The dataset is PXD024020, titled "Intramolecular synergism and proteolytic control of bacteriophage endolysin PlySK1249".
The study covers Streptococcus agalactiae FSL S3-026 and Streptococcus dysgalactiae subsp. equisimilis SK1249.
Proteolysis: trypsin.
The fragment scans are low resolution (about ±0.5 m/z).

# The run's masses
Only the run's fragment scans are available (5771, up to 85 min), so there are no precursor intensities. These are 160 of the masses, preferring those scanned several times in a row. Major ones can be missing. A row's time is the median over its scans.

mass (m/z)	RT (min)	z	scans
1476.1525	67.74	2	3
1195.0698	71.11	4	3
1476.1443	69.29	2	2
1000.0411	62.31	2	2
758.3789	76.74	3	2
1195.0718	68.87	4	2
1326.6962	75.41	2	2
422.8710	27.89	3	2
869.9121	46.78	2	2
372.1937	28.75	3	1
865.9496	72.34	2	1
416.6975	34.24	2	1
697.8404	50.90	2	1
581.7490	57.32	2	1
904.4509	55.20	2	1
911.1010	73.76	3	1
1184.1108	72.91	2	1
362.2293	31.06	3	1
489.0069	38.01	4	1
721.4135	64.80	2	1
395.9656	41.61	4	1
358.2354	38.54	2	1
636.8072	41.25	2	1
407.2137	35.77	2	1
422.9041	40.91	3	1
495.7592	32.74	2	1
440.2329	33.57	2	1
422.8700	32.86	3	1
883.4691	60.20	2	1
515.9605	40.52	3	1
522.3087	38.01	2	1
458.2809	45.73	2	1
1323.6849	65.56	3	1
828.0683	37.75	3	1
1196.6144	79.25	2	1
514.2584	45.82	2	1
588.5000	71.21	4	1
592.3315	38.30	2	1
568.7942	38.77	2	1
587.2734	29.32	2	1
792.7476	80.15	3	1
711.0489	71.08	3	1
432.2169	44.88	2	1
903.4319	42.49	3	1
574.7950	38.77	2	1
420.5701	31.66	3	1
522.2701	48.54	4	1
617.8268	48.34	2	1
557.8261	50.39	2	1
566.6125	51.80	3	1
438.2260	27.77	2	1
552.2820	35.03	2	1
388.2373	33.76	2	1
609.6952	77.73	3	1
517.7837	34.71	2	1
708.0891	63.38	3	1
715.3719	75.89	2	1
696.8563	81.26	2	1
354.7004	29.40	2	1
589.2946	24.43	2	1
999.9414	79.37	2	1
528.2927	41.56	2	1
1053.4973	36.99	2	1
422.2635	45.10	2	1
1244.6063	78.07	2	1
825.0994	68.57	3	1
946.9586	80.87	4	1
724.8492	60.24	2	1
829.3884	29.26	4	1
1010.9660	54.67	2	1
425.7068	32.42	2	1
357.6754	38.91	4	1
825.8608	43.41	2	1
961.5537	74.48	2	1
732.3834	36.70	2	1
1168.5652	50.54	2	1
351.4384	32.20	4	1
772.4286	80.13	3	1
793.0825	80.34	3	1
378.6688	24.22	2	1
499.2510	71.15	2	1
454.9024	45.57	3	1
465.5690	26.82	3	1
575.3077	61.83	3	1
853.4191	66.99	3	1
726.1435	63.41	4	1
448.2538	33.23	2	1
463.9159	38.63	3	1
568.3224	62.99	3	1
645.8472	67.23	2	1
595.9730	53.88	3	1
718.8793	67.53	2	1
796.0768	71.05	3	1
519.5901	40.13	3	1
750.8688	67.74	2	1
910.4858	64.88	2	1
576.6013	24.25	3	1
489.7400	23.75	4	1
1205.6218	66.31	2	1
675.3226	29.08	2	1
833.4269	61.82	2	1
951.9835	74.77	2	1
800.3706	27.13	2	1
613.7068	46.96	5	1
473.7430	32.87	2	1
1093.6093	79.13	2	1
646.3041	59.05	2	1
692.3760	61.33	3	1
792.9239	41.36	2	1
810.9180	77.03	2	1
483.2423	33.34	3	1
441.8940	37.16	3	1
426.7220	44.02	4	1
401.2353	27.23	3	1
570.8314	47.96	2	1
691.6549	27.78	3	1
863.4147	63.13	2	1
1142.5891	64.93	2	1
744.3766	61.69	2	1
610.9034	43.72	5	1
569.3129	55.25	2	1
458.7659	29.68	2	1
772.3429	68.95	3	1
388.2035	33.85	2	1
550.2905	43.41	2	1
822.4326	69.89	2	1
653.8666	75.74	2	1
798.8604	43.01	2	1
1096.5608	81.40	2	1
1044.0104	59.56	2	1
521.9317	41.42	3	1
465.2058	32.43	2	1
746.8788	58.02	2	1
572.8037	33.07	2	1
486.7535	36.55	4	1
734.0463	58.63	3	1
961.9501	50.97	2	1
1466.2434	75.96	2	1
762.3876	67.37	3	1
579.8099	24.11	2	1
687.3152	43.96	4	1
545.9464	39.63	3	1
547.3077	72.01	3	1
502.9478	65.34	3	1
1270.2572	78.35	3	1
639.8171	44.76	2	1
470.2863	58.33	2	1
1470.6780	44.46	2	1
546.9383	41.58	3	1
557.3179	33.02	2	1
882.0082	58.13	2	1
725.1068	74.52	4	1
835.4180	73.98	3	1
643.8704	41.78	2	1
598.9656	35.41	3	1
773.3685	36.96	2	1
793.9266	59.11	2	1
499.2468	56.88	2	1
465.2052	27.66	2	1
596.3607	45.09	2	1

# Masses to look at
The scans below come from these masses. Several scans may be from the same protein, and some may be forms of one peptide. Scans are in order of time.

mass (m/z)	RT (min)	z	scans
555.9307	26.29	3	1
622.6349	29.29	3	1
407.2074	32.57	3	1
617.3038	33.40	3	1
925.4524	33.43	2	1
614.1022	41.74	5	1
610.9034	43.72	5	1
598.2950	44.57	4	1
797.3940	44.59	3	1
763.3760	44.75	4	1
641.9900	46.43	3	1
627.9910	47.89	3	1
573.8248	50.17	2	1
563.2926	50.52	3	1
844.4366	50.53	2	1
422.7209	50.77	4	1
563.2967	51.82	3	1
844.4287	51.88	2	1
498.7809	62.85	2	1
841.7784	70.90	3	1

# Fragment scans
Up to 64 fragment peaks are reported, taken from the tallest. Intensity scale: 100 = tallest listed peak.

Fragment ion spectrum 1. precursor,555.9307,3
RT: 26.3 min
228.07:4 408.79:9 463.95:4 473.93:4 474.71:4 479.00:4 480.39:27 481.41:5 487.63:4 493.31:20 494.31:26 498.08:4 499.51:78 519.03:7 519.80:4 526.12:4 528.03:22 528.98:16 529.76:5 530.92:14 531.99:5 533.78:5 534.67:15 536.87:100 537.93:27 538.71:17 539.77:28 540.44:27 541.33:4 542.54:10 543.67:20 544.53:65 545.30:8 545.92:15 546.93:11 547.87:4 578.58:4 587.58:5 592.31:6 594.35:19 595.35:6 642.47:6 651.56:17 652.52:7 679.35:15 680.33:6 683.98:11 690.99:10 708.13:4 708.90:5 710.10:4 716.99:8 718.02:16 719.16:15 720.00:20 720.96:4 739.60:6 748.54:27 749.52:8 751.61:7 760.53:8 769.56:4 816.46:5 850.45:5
Peptide: GLGHNDQQHSVMQSK (high, 99%)
Source protein: Matrixin (NCTC8181_02089, A0A0H1YZP0)
Matched peaks:
228.07	b3
408.79	y7²⁺
480.39	y12³⁺
493.31	y4
494.31	b9²⁺
499.51	y13³⁺
536.87	y9²⁺
592.31	y5
594.35	b6 or y10²⁺
651.56	y11²⁺
679.35	y6
680.33	y6 M+1
716.99	b13²⁺
720.00	y12²⁺
748.54	y13²⁺
760.53	b14²⁺
816.46	y7
850.45	b8

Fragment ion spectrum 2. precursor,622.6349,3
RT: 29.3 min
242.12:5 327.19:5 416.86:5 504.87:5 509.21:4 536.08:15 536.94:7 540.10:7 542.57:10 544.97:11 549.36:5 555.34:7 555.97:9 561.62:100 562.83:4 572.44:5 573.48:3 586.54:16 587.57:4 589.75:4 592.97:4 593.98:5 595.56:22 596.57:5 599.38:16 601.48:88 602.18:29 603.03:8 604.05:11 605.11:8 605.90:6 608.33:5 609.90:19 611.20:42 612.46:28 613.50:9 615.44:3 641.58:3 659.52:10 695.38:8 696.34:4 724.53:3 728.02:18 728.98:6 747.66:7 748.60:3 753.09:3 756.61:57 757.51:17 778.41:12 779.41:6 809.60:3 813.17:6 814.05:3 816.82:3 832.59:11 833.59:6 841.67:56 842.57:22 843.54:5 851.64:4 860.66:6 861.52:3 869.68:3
Peptide: ALGLGHNDQQHSVM(+15.99)QSK (high, 99%)
Source protein: Matrixin (NCTC8181_02089, A0A0H1YZP0)
Matched peaks:
242.12	b3
542.57	y14³⁺
544.97	y9²⁺
549.36	b6
561.62	y15³⁺
586.54	b11²⁺
599.38	y16³⁺
602.18	y10²⁺
608.33	y5
659.52	y11²⁺
695.38	y6
696.34	y6 M+1
728.02	y12²⁺
756.61	y13²⁺
778.41	b8
779.41	b8 M+1
832.59	y7 or y15-H2O²⁺
841.67	y15²⁺

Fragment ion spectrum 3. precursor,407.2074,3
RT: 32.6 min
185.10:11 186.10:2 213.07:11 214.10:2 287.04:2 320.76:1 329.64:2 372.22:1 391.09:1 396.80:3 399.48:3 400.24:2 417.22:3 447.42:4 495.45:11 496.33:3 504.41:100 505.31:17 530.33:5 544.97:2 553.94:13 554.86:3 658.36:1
Peptide: IVNTAEHELGH (high, 99%)
Source protein: Matrixin (NCTC8181_02089, A0A0H1YZP0)
Matched peaks:
185.10	a2
213.07	y2 or b2
396.80	y7²⁺
447.42	y8²⁺
495.45	b9-H2O²⁺ or y9-H2O²⁺
504.41	y9²⁺ or b9²⁺
553.94	y10²⁺

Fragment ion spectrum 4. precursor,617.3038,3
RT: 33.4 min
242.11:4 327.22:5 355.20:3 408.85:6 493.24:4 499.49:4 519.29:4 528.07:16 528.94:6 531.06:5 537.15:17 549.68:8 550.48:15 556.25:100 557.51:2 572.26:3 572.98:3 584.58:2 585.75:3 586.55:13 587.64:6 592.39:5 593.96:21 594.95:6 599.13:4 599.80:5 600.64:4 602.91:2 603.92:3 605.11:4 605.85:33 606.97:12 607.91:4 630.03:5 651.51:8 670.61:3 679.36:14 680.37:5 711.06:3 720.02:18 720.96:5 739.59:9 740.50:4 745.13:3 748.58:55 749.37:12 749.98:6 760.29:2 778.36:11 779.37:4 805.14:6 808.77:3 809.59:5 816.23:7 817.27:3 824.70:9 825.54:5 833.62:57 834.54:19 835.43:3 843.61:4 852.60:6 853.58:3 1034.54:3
Compared with scan 2, this peptide measures about 15.99 Da lighter. The peaks in common include that scan's b3, b8 and b11²⁺. Shifted by that mass, divided by the ion's charge: scan 2's y5 to 592.39, y6 to 679.36, y11²⁺ to 651.51, y12²⁺ to 720.02, y13²⁺ to 748.58.
Peptide: ALGLGHNDQQHSVMQSK (high, 99%)
Source protein: Matrixin (NCTC8181_02089, A0A0H1YZP0)
Matched peaks:
242.11	b3
355.20	b4
493.24	y4
528.07	y9-H2O²⁺ or y9-NH3²⁺
537.15	y9²⁺ or y14³⁺
556.25	y15³⁺
586.55	b11²⁺
592.39	y5
593.96	y16³⁺ or y10²⁺
630.03	b12²⁺
651.51	y11²⁺
679.36	y6
680.37	y6 M+1
720.02	y12²⁺
739.59	y13-H2O²⁺
748.58	y13²⁺
778.36	b8
779.37	b8 M+1
824.70	y15-H2O²⁺ or y15-NH3²⁺
833.62	y15²⁺
852.60	b16²⁺
1034.54	b10

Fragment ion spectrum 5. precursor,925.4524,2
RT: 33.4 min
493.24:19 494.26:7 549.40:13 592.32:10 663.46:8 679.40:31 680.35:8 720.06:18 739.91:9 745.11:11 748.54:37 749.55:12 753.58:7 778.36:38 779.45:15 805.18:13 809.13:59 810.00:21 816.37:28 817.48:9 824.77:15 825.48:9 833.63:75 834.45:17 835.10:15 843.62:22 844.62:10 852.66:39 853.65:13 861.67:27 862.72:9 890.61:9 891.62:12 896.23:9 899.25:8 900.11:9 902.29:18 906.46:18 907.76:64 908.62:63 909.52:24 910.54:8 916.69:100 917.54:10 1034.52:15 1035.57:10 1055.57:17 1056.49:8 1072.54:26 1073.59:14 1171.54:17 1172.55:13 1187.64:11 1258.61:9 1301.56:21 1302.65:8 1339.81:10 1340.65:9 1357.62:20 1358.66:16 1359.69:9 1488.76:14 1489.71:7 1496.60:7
The same neutral mass as scan 4, in a different charge state and at about the same time. Shared peaks include that scan's b10, b16²⁺, y4, y5, y6, y12²⁺, y13²⁺ and y15²⁺.
Peptide: ALGLGHNDQQHSVMQSK (high, 99%)
Source protein: Matrixin (NCTC8181_02089, A0A0H1YZP0)
Matched peaks:
493.24	y4
494.26	y4 M+1
549.40	b6
592.32	y5
663.46	b7
679.40	y6
680.35	y6 M+1
720.06	y12²⁺
748.54	y13²⁺
778.36	b8
779.45	b8 M+1
809.13	b15²⁺
816.37	y7
817.48	y7 M+1
833.63	y15²⁺
852.66	b16²⁺
906.46	b9
916.69	p-H2O²⁺
1034.52	b10
1035.57	b10 M+1
1072.54	y9
1073.59	y9 M+1
1171.54	b11
1172.55	b11 M+1
1187.64	y10
1258.61	b12
1301.56	y11
1302.65	y11 M+1
1357.62	b13
1358.66	b13 M+1
1488.76	b14
1489.71	b14 M+1

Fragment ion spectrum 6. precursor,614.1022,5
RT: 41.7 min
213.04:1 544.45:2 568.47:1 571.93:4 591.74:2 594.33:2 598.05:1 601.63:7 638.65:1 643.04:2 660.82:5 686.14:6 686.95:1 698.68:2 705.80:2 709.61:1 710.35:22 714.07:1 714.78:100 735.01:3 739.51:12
Peptide: IVNTAEHELGHALGLGHNDQQHSVM(+15.99)QSK (low, 55%)
Source protein: Matrixin (NCTC8181_02089, A0A0H1YZP0), if the peptide is right
Matched peaks:
601.63	b11²⁺

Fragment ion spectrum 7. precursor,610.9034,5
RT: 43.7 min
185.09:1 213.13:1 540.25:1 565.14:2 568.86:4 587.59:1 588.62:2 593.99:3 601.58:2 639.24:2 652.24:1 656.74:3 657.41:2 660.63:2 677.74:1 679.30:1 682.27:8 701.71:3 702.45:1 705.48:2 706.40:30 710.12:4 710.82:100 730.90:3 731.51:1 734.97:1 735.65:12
Peptide: IVNTAEHELGHALGLGHNDQQHSVMQSK (low, 60%)
Source protein: Matrixin (NCTC8181_02089, A0A0H1YZP0), if the peptide is right
Matched peaks:
682.27	y19³⁺

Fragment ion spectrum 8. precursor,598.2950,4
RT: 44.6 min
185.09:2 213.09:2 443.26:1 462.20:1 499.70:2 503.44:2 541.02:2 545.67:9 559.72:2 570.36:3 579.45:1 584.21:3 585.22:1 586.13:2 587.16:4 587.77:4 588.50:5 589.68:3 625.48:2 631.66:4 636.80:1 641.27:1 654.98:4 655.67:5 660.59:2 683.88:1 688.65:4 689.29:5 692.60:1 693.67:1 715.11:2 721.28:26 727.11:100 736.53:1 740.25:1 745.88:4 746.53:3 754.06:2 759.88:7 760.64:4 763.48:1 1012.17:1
Peptide: IVNTAEHELGHALGLGHNDQQH (high, 99%)
Source protein: Matrixin (NCTC8181_02089, A0A0H1YZP0)
Matched peaks:
499.70	y14³⁺
588.50	y16³⁺
727.11	y20³⁺
745.88	b21³⁺
759.88	y21³⁺

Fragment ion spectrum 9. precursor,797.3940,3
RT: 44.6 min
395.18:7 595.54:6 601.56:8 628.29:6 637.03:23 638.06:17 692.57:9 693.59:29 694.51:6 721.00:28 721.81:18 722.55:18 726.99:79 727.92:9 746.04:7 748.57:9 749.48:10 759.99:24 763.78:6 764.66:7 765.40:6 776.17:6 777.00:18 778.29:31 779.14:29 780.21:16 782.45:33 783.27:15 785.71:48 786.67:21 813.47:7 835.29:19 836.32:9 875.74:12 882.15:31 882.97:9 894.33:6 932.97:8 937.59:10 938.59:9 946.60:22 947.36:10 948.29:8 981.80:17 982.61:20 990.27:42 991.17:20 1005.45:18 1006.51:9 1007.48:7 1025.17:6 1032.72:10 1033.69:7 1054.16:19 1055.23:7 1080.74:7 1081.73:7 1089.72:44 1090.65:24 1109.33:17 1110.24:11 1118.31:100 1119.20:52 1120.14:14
Peptide: IVNTAEHELGHALGLGHNDQQH (high, 99%)
Source protein: Matrixin (NCTC8181_02089, A0A0H1YZP0)
Matched peaks:
395.18	y3-NH3
595.54	y11²⁺
601.56	b11²⁺
628.29	b6
637.03	b12²⁺
692.57	y13²⁺
693.59	b13²⁺
726.99	y20³⁺
765.40	b7
778.29	y6
813.47	y15²⁺
835.29	y7
836.32	y7 M+1
875.74	b17²⁺
882.15	y16²⁺
894.33	b8
932.97	b18²⁺
946.60	y17²⁺
990.27	b19²⁺
1005.45	y9
1006.51	y9 M+1
1032.72	y19²⁺
1054.16	b20²⁺
1089.72	y20²⁺
1118.31	b21²⁺ or y10

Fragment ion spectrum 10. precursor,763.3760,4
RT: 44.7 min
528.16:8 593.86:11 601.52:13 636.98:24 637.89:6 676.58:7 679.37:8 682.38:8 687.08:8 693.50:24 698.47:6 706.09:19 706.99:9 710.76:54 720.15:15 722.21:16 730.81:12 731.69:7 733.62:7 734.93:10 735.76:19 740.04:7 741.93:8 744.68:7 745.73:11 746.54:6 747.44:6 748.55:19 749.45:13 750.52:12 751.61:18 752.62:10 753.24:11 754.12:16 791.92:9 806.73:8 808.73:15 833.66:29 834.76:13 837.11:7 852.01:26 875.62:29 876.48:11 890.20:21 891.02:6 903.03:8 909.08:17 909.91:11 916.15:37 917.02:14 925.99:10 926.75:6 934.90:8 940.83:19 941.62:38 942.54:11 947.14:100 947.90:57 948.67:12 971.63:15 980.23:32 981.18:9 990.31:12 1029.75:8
Against scan 9, this peptide measures about 660.31 Da heavier. The peaks in common include that scan's b11²⁺, b12²⁺, b13²⁺ and b17²⁺. Shifted by that mass, divided by the ion's charge: scan 9's y20³⁺ to 947.14 (y26³⁺ here).
Peptide: IVNTAEHELGHALGLGHNDQQHSVMQSK (high, 99%)
Source protein: Matrixin (NCTC8181_02089, A0A0H1YZP0)
Matched peaks:
601.52	b11²⁺
636.98	b12²⁺
679.37	y6
693.50	b13²⁺
722.21	b14²⁺
747.44	b7-H2O
833.66	y15²⁺
875.62	b17²⁺
890.20	y16²⁺
947.14	y26³⁺
980.23	y27³⁺

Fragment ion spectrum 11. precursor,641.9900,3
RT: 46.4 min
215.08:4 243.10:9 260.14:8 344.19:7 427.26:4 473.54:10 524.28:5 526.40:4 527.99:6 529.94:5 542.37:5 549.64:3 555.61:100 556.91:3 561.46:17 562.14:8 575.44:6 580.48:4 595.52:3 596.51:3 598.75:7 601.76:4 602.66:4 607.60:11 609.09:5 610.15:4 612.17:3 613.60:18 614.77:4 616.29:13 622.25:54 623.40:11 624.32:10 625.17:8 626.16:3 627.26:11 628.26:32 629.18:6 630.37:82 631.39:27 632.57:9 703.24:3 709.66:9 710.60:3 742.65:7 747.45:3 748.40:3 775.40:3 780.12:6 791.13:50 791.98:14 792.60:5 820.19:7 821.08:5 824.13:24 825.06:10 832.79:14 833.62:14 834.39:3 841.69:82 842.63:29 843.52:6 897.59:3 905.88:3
Peptide: no reliable match

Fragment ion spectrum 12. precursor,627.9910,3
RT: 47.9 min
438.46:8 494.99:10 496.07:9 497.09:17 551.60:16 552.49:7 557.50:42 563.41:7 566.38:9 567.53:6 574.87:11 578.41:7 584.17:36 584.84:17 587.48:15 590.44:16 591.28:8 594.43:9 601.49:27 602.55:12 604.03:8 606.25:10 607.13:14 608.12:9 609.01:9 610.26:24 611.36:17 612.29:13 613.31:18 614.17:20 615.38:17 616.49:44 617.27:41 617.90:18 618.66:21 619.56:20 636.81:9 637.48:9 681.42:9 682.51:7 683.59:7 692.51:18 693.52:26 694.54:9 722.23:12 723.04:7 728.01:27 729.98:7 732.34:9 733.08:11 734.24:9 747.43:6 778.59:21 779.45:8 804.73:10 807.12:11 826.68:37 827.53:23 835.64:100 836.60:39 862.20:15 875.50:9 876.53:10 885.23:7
Against scan 9, this peptide measures about 508.21 Da lighter. Shared peaks include scan 9's b11²⁺, b12²⁺ and b13²⁺. Shifted by that mass, divided by the ion's charge: scan 9's y9 to 497.09 (y5 here), y13²⁺ to 438.46 (y9²⁺ here), y17²⁺ to 692.51 (y13²⁺ here), y20²⁺ to 835.64 (y16²⁺ here), y20³⁺ to 557.50 (y16³⁺ here).
Peptide: IVNTAEHELGHALGLGHN (high, 99%)
Source protein: Matrixin (NCTC8181_02089, A0A0H1YZP0)
Matched peaks:
438.46	y9²⁺
494.99	y10²⁺
497.09	y5
557.50	y16³⁺
584.17	b17³⁺
601.49	b11²⁺
610.26	y6
636.81	b12²⁺
681.42	y7
692.51	y13²⁺
693.52	b13²⁺
728.01	y14²⁺
747.43	b7-H2O
778.59	y15²⁺ or b15²⁺
807.12	b16²⁺
835.64	y16²⁺
875.50	y9 or b17²⁺
885.23	y17²⁺

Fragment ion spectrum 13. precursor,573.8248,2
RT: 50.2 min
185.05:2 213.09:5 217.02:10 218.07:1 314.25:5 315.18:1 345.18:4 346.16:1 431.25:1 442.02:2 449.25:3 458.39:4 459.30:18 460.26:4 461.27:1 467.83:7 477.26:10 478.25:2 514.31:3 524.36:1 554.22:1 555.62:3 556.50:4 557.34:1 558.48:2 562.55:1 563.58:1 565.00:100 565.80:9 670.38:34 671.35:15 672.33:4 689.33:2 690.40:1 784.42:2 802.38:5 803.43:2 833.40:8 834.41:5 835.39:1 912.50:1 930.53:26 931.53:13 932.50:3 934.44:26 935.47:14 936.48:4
Peptide: none found

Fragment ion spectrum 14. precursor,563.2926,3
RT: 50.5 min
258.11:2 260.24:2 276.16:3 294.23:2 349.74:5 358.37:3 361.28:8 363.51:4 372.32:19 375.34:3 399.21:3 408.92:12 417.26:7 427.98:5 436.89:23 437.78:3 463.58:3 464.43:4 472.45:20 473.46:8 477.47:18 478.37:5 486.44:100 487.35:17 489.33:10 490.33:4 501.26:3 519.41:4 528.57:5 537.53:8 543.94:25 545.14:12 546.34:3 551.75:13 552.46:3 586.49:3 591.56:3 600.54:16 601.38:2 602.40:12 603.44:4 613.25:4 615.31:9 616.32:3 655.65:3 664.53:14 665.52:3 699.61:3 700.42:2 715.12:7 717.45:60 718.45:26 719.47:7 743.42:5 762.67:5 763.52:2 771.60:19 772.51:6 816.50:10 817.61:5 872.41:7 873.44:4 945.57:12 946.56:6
Peptide: GSHYGIQEVDIQTLK (high, 99%)
Source protein: Matrixin (NCTC8181_02089, A0A0H1YZP0)
Matched peaks:
260.24	y2
361.28	y3
372.32	b7²⁺
408.92	y7²⁺
436.89	b8²⁺
477.47	b9-H2O²⁺
486.44	b9²⁺
489.33	y4
490.33	y4 M+1
537.53	y9²⁺
543.94	b10²⁺
600.54	b11²⁺
602.40	y5
603.44	y5 M+1
615.31	b6
616.32	b6 M+1
664.53	b12²⁺
717.45	y6
718.45	y6 M+1
743.42	b7
771.60	b14²⁺
816.50	y7
817.61	y7 M+1
872.41	b8
873.44	b8 M+1
945.57	y8
946.56	y8 M+1

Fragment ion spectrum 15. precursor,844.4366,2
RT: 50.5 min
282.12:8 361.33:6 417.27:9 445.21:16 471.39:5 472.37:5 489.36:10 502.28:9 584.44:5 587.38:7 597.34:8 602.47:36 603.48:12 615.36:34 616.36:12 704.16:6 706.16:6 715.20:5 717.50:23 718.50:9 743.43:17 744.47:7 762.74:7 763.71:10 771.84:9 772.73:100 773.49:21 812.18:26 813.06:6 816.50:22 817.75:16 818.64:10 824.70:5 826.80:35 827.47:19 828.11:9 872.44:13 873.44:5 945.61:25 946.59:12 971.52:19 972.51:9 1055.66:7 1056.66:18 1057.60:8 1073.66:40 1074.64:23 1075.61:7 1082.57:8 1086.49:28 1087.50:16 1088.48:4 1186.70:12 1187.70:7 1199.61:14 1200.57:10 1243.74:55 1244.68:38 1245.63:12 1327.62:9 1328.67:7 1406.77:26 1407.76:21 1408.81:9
Same neutral mass as scan 14, at another charge and at about the same time. The peaks in common include that scan's b7, b8, y3, y4, y5, y6, y7 and y8.
Peptide: GSHYGIQEVDIQTLK (high, 99%)
Source protein: Matrixin (NCTC8181_02089, A0A0H1YZP0)
Matched peaks:
282.12	b3
361.33	y3
417.27	a4
445.21	b4
471.39	y4-H2O
472.37	y4-NH3
489.36	y4
502.28	b5
584.44	y5-H2O
587.38	a6
597.34	b6-H2O
602.47	y5
603.48	y5 M+1
615.36	b6
616.36	b6 M+1
704.16	y12²⁺
717.50	y6
718.50	y6 M+1
743.43	b7
744.47	b7 M+1
772.73	y13²⁺
816.50	y7
872.44	b8
873.44	b8 M+1
945.61	y8
946.59	y8 M+1
971.52	b9
972.51	b9 M+1
1055.66	y9-H2O
1056.66	y9-NH3
1057.60	y9-NH3 M+1
1073.66	y9
1074.64	y9 M+1
1086.49	b10
1087.50	b10 M+1
1186.70	y10
1187.70	y10 M+1
1199.61	b11
1200.57	b11 M+1
1243.74	y11
1244.68	y11 M+1
1327.62	b12
1328.67	b12 M+1
1406.77	y12
1407.76	y12 M+1

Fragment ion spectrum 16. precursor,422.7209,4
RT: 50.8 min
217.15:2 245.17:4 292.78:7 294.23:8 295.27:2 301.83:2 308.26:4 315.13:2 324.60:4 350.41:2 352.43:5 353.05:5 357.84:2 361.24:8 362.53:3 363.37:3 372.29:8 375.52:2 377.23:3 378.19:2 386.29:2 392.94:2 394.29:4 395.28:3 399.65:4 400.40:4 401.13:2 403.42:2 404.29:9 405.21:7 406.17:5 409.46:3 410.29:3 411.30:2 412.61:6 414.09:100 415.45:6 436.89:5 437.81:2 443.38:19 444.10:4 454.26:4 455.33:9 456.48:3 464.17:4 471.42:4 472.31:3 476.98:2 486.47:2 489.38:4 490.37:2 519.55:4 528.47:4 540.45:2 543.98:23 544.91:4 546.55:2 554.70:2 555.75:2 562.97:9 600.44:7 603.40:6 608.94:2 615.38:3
The same neutral mass as scan 14, at another charge and at about the same time. Shared peaks include scan 14's b6, b7²⁺, b10²⁺, y3 and y4.
Peptide: GSHYGIQEVDIQTLK (fairly high, 95%)
Source protein: Matrixin (NCTC8181_02089, A0A0H1YZP0)
Matched peaks:
361.24	y3
372.29	b7²⁺
489.38	y4
490.37	y4 M+1
543.98	b10²⁺
615.38	b6

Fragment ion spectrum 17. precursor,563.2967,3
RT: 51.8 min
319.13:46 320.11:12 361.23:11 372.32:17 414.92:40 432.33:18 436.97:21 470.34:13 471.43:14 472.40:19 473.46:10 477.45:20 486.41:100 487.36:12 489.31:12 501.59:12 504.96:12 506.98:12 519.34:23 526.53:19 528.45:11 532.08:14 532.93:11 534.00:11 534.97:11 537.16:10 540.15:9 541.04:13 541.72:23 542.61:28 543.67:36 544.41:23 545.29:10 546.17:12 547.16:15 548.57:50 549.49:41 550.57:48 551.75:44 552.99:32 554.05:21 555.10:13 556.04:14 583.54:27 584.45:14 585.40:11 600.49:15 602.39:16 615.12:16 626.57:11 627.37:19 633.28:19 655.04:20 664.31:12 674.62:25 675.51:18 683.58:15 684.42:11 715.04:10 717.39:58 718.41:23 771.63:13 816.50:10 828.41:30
The same neutral mass as scan 15, at another charge. Recurring here: scan 15's y3, y4, y5, y6 and y7.
Peptide: GSHYGIQEVDIQTLK (high, 99%)
Source protein: Matrixin (NCTC8181_02089, A0A0H1YZP0)
Matched peaks:
361.23	y3
372.32	b7²⁺
436.97	b8²⁺
486.41	b9²⁺
489.31	y4
543.67	b10²⁺
600.49	b11²⁺
602.39	y5
664.31	b12²⁺
715.04	b13²⁺
717.39	y6
718.41	y6 M+1
771.63	b14²⁺
816.50	y7

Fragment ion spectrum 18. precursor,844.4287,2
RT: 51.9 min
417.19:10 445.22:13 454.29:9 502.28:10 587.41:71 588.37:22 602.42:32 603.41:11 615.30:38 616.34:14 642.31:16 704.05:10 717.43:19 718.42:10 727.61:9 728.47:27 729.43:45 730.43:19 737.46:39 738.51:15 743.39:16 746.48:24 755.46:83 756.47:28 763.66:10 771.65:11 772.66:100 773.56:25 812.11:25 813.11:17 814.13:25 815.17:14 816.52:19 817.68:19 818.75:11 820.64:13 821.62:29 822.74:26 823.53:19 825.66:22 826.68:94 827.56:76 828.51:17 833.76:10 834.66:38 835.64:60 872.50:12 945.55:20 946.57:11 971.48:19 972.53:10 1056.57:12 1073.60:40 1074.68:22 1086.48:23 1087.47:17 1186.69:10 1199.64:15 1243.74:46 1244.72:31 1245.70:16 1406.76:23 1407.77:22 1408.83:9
The same neutral mass as scan 14, at another charge. The peaks in common include scan 14's b6, b7, b8, y5, y6, y7 and y8.
Peptide: GSHYGIQEVDIQTLK (fairly high, 90%)
Source protein: Matrixin (NCTC8181_02089, A0A0H1YZP0)
Matched peaks:
417.19	a4
445.22	b4
502.28	b5
602.42	y5
603.41	y5 M+1
615.30	b6
616.34	b6 M+1
704.05	y12²⁺
717.43	y6
718.42	y6 M+1
743.39	b7
772.66	y13²⁺
816.52	y7
835.64	p-H2O²⁺
872.50	b8
945.55	y8
946.57	y8 M+1
971.48	b9
972.53	b9 M+1
1056.57	y9-NH3
1073.60	y9
1074.68	y9 M+1
1086.48	b10
1087.47	b10 M+1
1186.69	y10
1199.64	b11
1243.74	y11
1244.72	y11 M+1
1406.76	y12
1407.77	y12 M+1

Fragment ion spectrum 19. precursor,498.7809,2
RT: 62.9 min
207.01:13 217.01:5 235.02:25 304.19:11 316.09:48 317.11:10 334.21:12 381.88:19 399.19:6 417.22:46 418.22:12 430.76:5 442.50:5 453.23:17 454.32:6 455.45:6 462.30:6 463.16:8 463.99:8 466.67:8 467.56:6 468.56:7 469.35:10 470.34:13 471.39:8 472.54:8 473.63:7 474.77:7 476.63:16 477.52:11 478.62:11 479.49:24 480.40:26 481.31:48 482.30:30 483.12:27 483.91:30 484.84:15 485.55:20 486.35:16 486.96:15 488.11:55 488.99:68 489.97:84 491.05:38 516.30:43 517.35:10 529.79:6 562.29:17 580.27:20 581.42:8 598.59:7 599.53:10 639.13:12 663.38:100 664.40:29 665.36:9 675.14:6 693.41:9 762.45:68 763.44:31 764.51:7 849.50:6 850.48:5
Peptide: FSVFVIER (high, 99%)
Source protein: Acetyltransferase (AX245_02570, A0A853NZY4)
Matched peaks:
207.01	a2
217.01	b2-H2O
235.02	b2
304.19	y2
316.09	b3-H2O
334.21	b3
381.88	y6²⁺
399.19	y3-H2O
417.22	y3
418.22	y3 M+1
453.23	a4
463.16	b4-H2O
481.31	b4
489.97	p-H2O²⁺
516.30	y4
517.35	y4 M+1
562.29	b5-H2O
580.27	b5
581.42	b5 M+1
663.38	y5
664.40	y5 M+1
693.41	b6
762.45	y6
763.44	y6 M+1
849.50	y7

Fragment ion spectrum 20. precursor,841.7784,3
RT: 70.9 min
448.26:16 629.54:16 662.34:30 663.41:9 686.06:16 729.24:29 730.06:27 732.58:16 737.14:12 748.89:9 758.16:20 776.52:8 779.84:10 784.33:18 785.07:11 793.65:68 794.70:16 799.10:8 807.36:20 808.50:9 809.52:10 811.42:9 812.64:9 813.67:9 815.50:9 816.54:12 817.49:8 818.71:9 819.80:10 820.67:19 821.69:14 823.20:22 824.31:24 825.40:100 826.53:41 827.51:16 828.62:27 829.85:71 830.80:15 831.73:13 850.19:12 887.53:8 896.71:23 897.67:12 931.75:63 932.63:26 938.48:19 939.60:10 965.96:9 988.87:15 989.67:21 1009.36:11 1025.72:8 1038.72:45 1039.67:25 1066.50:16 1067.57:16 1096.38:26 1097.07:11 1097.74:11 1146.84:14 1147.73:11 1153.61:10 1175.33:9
Peptide: LHASPLIPDDVVISGAIYDVDTGR (high, 99%)
Source protein: carbonic anhydrase (AX245_01850, A0A0E1EF31)
Matched peaks:
448.26	y4
629.54	b12²⁺
662.34	y6
663.41	y6 M+1
686.06	b13²⁺
758.16	b15²⁺
793.65	b16²⁺
807.36	y7-H2O
808.50	y7-H2O M+1
825.40	y7
826.53	y7 M+1
850.19	b17²⁺
896.71	y17²⁺
931.75	b18²⁺
938.48	y8
939.60	y8 M+1
1038.72	b20²⁺
1066.50	y10
1096.38	b21²⁺
1146.84	b22²⁺
1153.61	y11
1175.33	b23²⁺

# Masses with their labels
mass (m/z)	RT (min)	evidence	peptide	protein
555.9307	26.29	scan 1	GLGHNDQQHSVMQSK	Matrixin (A0A0H1YZP0)
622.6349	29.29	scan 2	ALGLGHNDQQHSVM(+15.99)QSK	Matrixin (A0A0H1YZP0)
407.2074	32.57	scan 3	IVNTAEHELGH	Matrixin (A0A0H1YZP0)
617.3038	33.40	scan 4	ALGLGHNDQQHSVMQSK	Matrixin (A0A0H1YZP0)
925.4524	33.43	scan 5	ALGLGHNDQQHSVMQSK	Matrixin (A0A0H1YZP0)
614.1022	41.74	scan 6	IVNTAEHELGHALGLGHNDQQHSVM(+15.99)QSK (uncertain)	Matrixin (A0A0H1YZP0), if the peptide is right
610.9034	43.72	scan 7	IVNTAEHELGHALGLGHNDQQHSVMQSK (uncertain)	Matrixin (A0A0H1YZP0), if the peptide is right
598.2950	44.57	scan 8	IVNTAEHELGHALGLGHNDQQH	Matrixin (A0A0H1YZP0)
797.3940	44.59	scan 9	IVNTAEHELGHALGLGHNDQQH	Matrixin (A0A0H1YZP0)
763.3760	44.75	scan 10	IVNTAEHELGHALGLGHNDQQHSVMQSK	Matrixin (A0A0H1YZP0)
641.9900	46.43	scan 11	no label	-
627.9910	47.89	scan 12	IVNTAEHELGHALGLGHN	Matrixin (A0A0H1YZP0)
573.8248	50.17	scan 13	no label	-
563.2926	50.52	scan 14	GSHYGIQEVDIQTLK	Matrixin (A0A0H1YZP0)
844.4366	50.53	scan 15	GSHYGIQEVDIQTLK	Matrixin (A0A0H1YZP0)
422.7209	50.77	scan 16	GSHYGIQEVDIQTLK	Matrixin (A0A0H1YZP0)
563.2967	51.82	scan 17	GSHYGIQEVDIQTLK	Matrixin (A0A0H1YZP0)
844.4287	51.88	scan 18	GSHYGIQEVDIQTLK	Matrixin (A0A0H1YZP0)
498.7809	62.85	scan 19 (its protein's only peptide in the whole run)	FSVFVIER	Acetyltransferase (A0A853NZY4) (rests on one peptide)
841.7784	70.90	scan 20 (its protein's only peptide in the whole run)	LHASPLIPDDVVISGAIYDVDTGR	carbonic anhydrase (A0A0E1EF31) (rests on one peptide)

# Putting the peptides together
- Scans 1, 2, 3, 4, 5, 8, 9, 10, 12, 14, 15, 16, 17 and 18: 7 peptides of Matrixin (NCTC8181_02089, A0A0H1YZP0). These scans cover residues 190-232 of its 236 residues. Scans 6 and 7 may belong here too.